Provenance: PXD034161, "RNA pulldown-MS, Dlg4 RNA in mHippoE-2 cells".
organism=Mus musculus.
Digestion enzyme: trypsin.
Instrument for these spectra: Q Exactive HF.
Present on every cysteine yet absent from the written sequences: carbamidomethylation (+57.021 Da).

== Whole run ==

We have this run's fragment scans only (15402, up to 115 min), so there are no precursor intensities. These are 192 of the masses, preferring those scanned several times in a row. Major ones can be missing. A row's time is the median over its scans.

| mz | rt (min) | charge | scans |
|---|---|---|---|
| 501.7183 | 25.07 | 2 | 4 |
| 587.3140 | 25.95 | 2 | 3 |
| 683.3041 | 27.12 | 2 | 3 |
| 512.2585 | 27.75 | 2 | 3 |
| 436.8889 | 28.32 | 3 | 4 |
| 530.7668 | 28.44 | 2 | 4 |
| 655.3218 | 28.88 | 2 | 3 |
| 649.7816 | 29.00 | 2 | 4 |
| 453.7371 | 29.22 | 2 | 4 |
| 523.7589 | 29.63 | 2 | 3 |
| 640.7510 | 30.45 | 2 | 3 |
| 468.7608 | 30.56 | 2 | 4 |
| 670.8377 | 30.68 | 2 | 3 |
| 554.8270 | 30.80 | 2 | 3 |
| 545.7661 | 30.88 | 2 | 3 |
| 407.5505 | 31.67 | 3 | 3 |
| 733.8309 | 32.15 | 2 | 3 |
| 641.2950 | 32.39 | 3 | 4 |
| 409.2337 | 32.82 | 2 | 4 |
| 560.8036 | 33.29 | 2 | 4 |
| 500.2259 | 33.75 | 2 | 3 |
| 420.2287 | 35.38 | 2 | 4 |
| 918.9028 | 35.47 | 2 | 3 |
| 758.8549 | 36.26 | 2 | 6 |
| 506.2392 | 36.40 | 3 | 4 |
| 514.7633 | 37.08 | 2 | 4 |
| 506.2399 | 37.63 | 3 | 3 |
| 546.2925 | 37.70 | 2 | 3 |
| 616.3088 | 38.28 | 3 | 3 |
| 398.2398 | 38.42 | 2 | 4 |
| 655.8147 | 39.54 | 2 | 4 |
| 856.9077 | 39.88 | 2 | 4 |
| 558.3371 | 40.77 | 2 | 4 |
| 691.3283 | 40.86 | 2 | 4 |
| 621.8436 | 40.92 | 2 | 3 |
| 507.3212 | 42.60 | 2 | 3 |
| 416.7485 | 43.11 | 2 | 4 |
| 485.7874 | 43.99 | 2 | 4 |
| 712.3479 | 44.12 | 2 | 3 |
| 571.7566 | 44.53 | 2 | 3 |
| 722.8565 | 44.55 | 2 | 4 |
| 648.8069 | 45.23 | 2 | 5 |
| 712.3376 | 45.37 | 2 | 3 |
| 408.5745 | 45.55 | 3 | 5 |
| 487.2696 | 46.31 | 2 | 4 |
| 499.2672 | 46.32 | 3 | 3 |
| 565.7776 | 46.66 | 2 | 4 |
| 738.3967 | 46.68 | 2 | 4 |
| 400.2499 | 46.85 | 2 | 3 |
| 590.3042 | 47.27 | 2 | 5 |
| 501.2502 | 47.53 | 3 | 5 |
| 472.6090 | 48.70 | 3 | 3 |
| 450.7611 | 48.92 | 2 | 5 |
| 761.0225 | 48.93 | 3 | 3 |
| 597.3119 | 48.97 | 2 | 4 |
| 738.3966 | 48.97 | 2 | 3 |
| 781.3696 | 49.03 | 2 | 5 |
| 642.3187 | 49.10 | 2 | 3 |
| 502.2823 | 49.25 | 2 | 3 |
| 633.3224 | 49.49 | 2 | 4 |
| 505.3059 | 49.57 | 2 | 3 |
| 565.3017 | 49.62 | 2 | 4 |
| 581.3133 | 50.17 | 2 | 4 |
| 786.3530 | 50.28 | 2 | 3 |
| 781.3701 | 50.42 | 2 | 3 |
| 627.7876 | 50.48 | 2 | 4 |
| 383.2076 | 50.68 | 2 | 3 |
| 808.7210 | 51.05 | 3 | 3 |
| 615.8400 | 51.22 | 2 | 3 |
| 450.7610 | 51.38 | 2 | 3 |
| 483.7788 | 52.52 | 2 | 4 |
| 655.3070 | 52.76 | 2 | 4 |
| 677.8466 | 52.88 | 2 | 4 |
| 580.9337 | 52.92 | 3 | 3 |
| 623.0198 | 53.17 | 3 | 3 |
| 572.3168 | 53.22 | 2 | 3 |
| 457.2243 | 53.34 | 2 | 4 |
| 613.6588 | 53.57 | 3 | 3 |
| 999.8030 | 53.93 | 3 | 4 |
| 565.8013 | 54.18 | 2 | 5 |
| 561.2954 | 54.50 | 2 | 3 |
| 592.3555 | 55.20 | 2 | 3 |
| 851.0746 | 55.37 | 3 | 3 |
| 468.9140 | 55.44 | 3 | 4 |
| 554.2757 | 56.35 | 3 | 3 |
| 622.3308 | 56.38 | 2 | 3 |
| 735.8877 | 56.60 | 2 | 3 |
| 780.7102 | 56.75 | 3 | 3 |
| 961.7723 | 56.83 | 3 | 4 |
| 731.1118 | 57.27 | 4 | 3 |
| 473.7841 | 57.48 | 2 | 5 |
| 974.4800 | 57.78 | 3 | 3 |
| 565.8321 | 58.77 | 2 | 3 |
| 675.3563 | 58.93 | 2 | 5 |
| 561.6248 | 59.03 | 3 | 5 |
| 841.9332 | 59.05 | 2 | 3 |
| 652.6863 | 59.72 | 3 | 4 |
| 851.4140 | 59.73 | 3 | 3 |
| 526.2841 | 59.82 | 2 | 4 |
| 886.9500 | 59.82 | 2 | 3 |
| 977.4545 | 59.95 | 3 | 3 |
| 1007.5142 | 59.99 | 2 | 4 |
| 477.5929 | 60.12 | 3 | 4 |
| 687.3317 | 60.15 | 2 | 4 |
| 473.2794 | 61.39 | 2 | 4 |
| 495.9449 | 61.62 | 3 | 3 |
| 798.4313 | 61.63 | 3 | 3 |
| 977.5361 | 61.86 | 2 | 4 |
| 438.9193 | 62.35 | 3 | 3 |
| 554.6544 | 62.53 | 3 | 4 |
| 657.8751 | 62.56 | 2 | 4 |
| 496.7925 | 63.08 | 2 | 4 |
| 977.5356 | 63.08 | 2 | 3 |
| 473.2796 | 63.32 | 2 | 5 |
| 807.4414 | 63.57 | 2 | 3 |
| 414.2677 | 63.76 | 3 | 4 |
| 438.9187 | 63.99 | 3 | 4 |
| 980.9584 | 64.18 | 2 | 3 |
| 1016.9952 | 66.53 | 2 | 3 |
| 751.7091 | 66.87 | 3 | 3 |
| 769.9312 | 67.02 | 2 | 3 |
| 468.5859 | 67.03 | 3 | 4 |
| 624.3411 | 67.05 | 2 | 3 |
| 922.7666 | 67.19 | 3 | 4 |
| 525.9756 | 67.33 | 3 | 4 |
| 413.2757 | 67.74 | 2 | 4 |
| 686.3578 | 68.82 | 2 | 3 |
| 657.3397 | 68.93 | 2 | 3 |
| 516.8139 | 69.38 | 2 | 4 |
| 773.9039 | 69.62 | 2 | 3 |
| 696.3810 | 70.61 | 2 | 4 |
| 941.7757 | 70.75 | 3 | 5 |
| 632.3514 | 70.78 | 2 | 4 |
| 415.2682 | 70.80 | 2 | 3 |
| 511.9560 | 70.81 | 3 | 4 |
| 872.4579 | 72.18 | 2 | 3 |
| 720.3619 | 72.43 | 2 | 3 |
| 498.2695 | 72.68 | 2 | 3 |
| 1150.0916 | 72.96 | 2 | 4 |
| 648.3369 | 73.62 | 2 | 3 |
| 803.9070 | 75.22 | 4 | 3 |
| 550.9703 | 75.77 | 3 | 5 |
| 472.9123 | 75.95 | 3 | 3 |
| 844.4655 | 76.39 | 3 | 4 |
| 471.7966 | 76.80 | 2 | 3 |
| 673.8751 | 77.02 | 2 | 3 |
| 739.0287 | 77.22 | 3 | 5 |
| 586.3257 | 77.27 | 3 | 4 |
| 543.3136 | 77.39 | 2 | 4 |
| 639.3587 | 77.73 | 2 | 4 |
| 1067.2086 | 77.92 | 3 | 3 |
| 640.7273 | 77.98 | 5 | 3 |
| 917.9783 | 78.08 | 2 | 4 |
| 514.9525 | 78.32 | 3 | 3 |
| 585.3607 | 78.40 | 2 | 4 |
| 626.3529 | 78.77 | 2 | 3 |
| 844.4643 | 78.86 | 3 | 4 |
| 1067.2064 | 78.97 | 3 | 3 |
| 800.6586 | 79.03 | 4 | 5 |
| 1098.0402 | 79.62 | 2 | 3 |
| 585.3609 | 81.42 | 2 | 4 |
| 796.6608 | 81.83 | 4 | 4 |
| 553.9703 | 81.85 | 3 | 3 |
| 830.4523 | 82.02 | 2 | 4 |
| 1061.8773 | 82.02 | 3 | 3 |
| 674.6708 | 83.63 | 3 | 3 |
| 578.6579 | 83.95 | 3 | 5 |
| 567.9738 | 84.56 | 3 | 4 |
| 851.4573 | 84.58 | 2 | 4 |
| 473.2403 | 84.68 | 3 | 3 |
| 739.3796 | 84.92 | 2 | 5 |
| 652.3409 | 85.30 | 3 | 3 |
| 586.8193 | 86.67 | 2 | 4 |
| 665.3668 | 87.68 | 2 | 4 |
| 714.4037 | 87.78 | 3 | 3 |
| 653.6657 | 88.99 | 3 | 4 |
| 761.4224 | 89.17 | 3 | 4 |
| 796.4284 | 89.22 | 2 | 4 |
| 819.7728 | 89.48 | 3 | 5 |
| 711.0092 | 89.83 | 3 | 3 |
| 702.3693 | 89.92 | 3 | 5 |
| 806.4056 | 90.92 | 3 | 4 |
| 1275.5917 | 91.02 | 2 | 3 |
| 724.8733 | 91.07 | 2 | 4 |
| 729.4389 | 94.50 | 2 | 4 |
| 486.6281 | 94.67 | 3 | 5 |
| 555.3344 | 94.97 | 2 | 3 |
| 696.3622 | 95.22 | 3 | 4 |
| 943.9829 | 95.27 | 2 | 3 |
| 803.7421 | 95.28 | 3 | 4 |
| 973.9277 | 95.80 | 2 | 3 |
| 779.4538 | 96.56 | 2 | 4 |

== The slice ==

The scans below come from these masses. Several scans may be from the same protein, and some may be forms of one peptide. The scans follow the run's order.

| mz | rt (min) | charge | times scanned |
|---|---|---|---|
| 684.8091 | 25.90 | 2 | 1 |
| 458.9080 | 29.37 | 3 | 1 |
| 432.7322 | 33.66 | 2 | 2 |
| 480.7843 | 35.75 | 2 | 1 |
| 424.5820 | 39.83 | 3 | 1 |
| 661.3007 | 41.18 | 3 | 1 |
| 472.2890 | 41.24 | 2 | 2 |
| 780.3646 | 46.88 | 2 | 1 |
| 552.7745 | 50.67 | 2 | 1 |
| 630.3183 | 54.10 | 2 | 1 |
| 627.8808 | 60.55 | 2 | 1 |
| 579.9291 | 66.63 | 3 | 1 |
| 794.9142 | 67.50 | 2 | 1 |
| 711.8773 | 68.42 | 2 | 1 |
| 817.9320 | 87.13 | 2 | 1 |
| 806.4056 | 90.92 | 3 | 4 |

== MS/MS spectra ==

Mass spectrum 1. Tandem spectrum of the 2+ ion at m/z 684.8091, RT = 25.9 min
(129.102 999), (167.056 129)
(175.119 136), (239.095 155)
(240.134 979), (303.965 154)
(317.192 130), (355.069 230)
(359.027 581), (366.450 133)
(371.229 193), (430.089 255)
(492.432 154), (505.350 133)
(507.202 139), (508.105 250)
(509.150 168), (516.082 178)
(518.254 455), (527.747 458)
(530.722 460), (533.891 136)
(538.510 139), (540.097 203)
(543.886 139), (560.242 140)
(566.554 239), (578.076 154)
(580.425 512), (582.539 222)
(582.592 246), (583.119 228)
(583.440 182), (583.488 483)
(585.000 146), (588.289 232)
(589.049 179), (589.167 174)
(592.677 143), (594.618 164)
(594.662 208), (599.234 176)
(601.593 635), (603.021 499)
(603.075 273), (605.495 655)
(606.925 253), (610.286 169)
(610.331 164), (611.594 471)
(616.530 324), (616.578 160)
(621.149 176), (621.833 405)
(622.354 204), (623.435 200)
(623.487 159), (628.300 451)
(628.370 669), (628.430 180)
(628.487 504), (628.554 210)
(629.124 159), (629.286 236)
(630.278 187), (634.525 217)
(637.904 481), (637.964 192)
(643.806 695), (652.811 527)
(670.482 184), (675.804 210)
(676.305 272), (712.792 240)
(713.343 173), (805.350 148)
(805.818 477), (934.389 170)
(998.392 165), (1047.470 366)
Matched peaks: no ion series assigned
Leading candidate: not identified

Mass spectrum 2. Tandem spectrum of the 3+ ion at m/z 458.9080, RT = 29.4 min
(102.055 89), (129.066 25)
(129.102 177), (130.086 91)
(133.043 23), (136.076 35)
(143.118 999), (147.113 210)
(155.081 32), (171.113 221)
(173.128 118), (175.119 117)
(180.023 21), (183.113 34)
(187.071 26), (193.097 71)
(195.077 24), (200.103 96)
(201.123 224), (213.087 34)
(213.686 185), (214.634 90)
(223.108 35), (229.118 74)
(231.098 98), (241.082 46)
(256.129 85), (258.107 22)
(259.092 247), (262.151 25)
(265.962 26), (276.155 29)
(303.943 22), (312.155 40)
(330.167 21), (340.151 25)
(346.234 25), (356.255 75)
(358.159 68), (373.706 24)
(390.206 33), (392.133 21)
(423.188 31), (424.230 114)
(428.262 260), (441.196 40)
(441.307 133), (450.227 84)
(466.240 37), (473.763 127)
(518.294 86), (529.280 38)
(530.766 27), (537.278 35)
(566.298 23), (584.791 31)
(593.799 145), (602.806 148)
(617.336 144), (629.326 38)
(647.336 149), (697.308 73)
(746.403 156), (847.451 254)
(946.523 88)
Matched peaks:
y1 +K	147.113
y2 +E	276.155
y4 +KN	518.294
y5 +E	647.336
y6 +V	746.403
y6++	373.706
y7 +T	847.451
y7++	424.230
y8 +V	946.523
y8++	473.763
y10++ +EE	602.806
b2 +AV	171.113
y1-H2O	129.102
y1-NH3	130.086
y9-H2O++	529.280
y10-H2O++	593.799
a2	143.118
int VT-CO	173.128
int VT-H2O	183.113
int VT	201.123
int VE	229.118
int EE-CO	231.098
int EE-H2O	241.082
int EE	259.092
int EVT-H2O	312.155
int EVT	330.167
int VEE-H2O	340.151
int VEE	358.159
Imm-E	102.055
Leading candidate: AVEEVTVEKNEK (0.99)

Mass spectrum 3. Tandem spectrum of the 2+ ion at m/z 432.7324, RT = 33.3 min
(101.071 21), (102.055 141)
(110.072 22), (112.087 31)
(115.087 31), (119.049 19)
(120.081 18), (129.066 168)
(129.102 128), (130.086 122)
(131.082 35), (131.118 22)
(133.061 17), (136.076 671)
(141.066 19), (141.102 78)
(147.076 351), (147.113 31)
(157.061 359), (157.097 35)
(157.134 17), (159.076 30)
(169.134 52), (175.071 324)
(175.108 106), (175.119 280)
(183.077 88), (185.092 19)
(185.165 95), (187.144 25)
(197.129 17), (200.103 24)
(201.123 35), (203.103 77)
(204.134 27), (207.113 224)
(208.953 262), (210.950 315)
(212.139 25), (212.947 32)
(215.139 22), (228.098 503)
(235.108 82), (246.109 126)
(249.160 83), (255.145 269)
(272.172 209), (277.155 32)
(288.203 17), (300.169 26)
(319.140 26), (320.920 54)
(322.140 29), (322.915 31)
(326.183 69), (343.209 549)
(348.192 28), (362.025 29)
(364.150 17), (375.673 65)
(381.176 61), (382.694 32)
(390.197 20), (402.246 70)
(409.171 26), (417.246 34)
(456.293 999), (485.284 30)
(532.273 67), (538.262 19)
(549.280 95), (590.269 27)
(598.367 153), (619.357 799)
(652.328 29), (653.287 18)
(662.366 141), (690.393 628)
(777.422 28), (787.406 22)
Matched peaks:
y1 +R	175.119
y2 +P	272.172
y3 +A	343.209
y4 +L	456.293
y5 +Y	619.357
y6 +A	690.393
y7 +S	777.422
b2 +SS	175.071
b3 +A	246.109
b4 +Y	409.171
y2-NH3	255.145
y3-NH3	326.183
b2-H2O	157.061
b3-H2O	228.098
a2	147.076
a4	381.176
int SA-CO	131.082
int SA-H2O	141.066
int SA	159.076
int AY-CO	207.113
int AY	235.108
int YL-CO	249.160
int YL	277.155
int SAY	322.140
int AYL	348.192
Imm-R-NH3	112.087
Imm-Y	136.076
Leading candidate: SSAYLAPR (0.99)

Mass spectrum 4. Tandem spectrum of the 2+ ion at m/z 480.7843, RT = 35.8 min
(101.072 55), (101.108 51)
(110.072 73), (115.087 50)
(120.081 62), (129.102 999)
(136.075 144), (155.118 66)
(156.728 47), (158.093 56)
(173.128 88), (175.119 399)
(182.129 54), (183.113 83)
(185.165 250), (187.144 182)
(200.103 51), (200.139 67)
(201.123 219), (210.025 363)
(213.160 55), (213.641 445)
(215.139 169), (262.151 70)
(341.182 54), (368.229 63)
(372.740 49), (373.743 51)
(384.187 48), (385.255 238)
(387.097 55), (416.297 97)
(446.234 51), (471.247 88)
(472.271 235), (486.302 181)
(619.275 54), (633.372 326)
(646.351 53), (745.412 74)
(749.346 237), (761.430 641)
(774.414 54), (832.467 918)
Matched peaks:
y1 +R	175.119
y3 +PL	385.255
y4 +T	486.302
y5 +F	633.372
y6 +Q	761.430
y7 +A	832.467
b2 +KA	200.139
y1-NH3	158.093
y3-NH3	368.229
b2-H2O	182.129
b2-NH3	183.113
a1	101.108
prec-NH3++	472.271
int AQ	200.103
Imm-Q	101.072
Imm-F	120.081
Leading candidate: KAQFTPLR (0.99)

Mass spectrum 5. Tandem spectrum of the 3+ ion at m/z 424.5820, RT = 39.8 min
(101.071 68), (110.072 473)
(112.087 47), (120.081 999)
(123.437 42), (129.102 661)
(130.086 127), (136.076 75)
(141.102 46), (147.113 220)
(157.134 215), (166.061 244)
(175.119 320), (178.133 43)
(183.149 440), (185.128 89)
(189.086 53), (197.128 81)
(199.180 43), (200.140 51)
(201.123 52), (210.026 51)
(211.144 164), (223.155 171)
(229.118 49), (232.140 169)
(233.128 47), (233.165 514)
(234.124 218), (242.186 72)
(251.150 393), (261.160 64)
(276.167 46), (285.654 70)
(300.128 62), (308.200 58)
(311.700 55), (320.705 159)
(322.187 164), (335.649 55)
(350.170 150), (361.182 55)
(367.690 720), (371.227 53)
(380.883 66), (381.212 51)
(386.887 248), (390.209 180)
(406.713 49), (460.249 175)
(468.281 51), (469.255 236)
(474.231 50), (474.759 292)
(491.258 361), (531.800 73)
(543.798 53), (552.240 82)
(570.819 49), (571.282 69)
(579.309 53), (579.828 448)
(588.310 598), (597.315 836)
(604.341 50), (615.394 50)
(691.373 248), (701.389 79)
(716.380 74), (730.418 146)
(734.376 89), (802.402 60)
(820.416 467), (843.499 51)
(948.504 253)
Matched peaks:
y1 +R	175.119
y2 +T	276.167
y3 +N	390.209
y4 +T	491.258
y5 +L	604.341
y6 +S	691.373
y7 +E	820.416
y8 +K	948.504
y8++	474.759
y10++ +PL	579.828
y10+++	386.887
b2 +IP	211.144
y4-NH3	474.231
y7-H2O	802.402
y10-H2O++	570.819
a2	183.149
int LKE	371.227
int PLKE	468.281
Imm-R-NH3	112.087
Leading candidate: IPLKESLTNTR (0.99)

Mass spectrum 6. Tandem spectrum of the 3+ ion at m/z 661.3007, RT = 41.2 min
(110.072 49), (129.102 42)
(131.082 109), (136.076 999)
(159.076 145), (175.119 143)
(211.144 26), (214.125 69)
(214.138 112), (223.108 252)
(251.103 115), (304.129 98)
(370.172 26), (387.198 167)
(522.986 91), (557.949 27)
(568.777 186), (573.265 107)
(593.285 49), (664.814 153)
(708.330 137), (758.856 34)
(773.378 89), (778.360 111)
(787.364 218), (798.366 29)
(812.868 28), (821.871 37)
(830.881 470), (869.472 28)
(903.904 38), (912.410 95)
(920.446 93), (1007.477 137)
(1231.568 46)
Matched peaks:
y1 +R	175.119
y3 +PD	387.198
y5 +GE	573.265
y7 +IS	773.378
y8 +F	920.446
y9 +S	1007.477
y11 +SH	1231.568
y12++ +P	664.814
y13++ +S	708.330
y14++ +T	758.856
y15++ +G	787.364
y16++ +S	830.881
y17++ +Y	912.410
b2 +AS	159.076
y3-NH3	370.172
y15-H2O++	778.360
y16-H2O++	821.871
y17-NH3++	903.904
b3-H2O	304.129
a2	131.082
int SY-CO	223.108
int SY	251.103
Imm-H	110.072
Imm-Y	136.076
Leading candidate: ASYSGTSPSHSFISGEPDR (0.99)

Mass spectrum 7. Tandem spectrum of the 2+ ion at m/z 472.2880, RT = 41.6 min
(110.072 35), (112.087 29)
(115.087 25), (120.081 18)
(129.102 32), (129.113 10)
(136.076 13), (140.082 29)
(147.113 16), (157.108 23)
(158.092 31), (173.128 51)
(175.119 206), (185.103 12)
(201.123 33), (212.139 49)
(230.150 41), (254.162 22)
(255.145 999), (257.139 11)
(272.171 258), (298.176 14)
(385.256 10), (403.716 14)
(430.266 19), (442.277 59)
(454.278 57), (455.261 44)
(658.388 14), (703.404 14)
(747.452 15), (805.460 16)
Matched peaks:
y1 +R	175.119
y2 +P	272.171
y7	747.452
y1-H2O	157.108
y1-NH3	158.092
y2-H2O	254.162
y2-NH3	255.145
Imm-R-NH3	112.087
Imm-R	129.113
Leading candidate: VPPPPLAPR (0.45); alternatively KKSQSLPR (0.05)
Another sequence also explains some of the peaks.

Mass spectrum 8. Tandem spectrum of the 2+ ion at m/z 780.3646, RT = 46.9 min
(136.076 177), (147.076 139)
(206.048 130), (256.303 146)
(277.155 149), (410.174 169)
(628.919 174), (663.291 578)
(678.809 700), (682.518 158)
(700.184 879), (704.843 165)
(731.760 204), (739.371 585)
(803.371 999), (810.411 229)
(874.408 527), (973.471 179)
Matched peaks:
y7	803.371
y8 +A	874.408
y9 +V	973.471
b2 +IY	277.155
y7-CH4SO	739.371
y8-CH4SO	810.411
int YM(+15.99)V	410.174
Imm-Y	136.076
Leading candidate: IYYM(+15.99)VAPSPEAM(+15.99)R (0.90)

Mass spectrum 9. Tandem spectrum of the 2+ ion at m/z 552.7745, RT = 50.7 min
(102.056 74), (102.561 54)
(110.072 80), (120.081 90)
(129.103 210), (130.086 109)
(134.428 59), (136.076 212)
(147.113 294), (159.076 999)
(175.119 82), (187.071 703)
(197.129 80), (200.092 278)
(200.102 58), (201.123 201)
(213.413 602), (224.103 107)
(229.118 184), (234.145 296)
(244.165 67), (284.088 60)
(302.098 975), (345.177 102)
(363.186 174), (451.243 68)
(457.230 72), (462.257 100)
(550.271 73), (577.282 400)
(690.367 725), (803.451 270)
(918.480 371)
Matched peaks:
y1 +K	147.113
y2 +S	234.145
y3 +E	363.186
y4 +V	462.257
y5 +D	577.282
y6 +L	690.367
y7 +L	803.451
y8 +D	918.480
b2 +DA	187.071
b3 +D	302.098
y1-H2O	129.103
y1-NH3	130.086
y3-H2O	345.177
b3-H2O	284.088
a2	159.076
int DL-CO	201.123
int DL	229.118
int DLLD	457.230
Imm-E	102.056
Leading candidate: DADLLDVESK (0.99)

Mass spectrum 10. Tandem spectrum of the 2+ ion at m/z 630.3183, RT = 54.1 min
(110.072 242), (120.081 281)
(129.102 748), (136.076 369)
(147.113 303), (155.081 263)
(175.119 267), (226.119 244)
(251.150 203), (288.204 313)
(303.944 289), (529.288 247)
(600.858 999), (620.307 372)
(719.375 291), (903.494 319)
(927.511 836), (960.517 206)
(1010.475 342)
Matched peaks:
y1 +K	147.113
y5	620.307
y6 +V	719.375
y8 +AL	903.494
y9 +G	960.517
y10++ +P	529.288
y1-H2O	129.102
int PGA	226.119
Leading candidate: SDPGALVALCEK (0.99)

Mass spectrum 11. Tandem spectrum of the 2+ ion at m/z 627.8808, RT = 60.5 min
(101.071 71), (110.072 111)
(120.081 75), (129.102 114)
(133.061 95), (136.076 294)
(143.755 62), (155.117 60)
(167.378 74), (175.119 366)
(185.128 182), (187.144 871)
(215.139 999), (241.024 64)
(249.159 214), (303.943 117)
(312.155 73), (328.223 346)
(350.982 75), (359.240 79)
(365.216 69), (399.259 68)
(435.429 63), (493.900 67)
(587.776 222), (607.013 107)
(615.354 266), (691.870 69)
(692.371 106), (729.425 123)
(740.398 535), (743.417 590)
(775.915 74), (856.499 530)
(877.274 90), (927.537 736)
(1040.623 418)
Matched peaks:
y1 +R	175.119
y3 +AL	359.240
y5 +QQ	615.354
y6 +Q	743.417
y7 +I	856.499
y8 +A	927.537
y9 +L	1040.623
b2 +TL	215.139
b3 +L	328.223
b4 +A	399.259
a2	187.144
int LA	185.128
Imm-Q	101.071
Leading candidate: TLLAIQQQALR (0.99)

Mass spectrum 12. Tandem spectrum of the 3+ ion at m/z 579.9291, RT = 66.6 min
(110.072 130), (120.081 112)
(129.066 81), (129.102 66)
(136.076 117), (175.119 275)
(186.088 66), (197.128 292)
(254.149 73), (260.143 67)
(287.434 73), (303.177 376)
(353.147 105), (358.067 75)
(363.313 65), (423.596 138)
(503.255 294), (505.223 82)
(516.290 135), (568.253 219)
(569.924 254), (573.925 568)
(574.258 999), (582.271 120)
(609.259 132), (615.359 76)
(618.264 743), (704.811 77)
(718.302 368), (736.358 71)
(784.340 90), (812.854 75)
Matched peaks:
y1 +R	175.119
y3 +AG	303.177
y5 +EA	503.255
y14++	812.854
prec-H2O+++	573.925
prec-NH3+++	574.258
int AG	129.066
Leading candidate: IIQEEM(+15.99)EVCSEAAGR (0.90)

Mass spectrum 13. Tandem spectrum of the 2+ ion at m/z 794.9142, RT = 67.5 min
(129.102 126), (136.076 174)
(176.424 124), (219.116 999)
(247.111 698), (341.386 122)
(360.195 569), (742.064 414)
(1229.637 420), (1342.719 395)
Matched peaks:
y10	1229.637
y11 +I	1342.719
b2 +M(+15.99)V	247.111
b3 +I	360.195
y1-H2O	129.102
a2	219.116
Leading candidate: M(+15.99)VILNNLEELEQK (0.60)

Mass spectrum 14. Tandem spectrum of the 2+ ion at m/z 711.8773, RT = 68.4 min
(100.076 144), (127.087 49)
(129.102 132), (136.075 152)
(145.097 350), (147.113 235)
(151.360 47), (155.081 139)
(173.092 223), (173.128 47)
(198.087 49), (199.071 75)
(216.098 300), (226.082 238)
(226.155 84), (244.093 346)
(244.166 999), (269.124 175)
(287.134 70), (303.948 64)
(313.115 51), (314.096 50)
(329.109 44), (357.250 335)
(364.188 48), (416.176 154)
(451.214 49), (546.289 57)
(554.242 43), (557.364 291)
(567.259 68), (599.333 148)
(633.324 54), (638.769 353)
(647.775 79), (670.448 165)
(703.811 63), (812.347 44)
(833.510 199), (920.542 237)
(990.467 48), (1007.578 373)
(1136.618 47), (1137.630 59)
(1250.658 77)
Matched peaks:
y1 +K	147.113
y2 +P	244.166
y3 +L	357.250
y5 +SI	557.364
y6 +L	670.448
y7 +Y	833.510
y8 +S	920.542
y9 +S	1007.578
y10 +E	1136.618
y11 +N	1250.658
b2 +AT	173.092
b3 +N	287.134
b4 +E	416.176
y1-H2O	129.102
y2-H2O	226.155
b2-H2O	155.081
b3-H2O	269.124
a2	145.097
int TN-H2O	198.087
int TN	216.098
int NE-H2O	226.082
int NE	244.093
int SYL	364.188
int SSYL	451.214
Imm-Y	136.075
y10 iso1	1137.630
Leading candidate: ATNESSYLSILPK (0.99)

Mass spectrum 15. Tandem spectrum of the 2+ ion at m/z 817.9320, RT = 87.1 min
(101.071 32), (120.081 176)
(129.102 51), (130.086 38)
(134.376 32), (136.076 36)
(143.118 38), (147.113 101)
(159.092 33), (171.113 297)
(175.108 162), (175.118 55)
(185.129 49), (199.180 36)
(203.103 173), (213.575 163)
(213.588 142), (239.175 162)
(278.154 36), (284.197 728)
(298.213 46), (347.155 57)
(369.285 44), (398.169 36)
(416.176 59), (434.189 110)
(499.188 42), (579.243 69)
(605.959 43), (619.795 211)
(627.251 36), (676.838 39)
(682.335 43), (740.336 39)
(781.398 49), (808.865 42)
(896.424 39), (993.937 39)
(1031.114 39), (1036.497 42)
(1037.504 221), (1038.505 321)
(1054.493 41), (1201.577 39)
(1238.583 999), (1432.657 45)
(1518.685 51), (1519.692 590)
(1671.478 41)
Matched peaks:
y1 +R	175.118
y5	682.335
y6 +V	781.398
y7 +D	896.424
y9 +SA	1054.493
y11 +PS	1238.583
y11++	619.795
b2 +VA	171.113
b3 +L	284.197
y9-H2O	1036.497
a2	143.118
int AL	185.129
int ALL	298.213
Imm-F	120.081
Leading candidate: VALLPSSADVSCLFR (0.99)

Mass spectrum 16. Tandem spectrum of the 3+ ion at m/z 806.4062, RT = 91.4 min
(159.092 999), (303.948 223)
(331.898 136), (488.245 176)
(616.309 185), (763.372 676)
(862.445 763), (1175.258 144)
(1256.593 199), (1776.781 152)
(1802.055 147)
Matched peaks:
y4	488.245
y5 +Q	616.309
y6 +F	763.372
y7 +V	862.445
b11	1256.593
Imm-W	159.092
Leading candidate: DKDQEIIAVDEWIVFQSPER (0.90)

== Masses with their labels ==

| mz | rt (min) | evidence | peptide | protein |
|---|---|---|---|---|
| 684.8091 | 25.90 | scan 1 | not assigned | - |
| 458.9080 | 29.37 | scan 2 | AVEEVTVEKNEK | Tjp1 |
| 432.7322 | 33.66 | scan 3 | SSAYLAPR | Troap |
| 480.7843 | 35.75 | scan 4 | KAQFTPLR | Troap |
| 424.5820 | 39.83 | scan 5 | IPLKESLTNTR | Troap |
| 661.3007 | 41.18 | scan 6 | ASYSGTSPSHSFISGEPDR | Phldb2 |
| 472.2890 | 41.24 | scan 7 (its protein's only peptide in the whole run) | VPPPPLAPR (only a guess) | Mocs3, if the peptide is right (rests on one peptide) |
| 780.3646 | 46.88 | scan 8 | IYYM(+15.99)VAPSPEAM(+15.99)R | Phldb2 |
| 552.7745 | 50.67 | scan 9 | DADLLDVESK | Phldb2 |
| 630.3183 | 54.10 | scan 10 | SDPGALVALCEK | Chtf18 |
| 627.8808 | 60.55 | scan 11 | TLLAIQQQALR | Amotl2 |
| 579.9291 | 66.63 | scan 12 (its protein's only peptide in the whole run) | IIQEEM(+15.99)EVCSEAAGR | Ptar1 (rests on one peptide) |
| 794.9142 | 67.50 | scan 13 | M(+15.99)VILNNLEELEQK (uncertain) | Phldb2, if the peptide is right |
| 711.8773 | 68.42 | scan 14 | ATNESSYLSILPK | Phldb2 |
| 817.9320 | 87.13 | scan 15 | VALLPSSADVSCLFR | Wwc2 |
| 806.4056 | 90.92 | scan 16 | DKDQEIIAVDEWIVFQSPER | Dhx36 |

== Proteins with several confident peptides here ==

- Scans 3, 4 and 5: 3 peptides of Tastin (Troap, B7ZNG4). These scans cover residues 168-175, 292-302 and 316-323 of its 668 residues.
- Scans 6, 8, 9 and 14: 4 peptides of Pleckstrin homology-like domain family B member 2 (Phldb2, Q8K1N2). These scans cover residues 353-371, 557-569, 707-716 and 1219-1231 of its 1249 residues. Scan 13 may belong here too.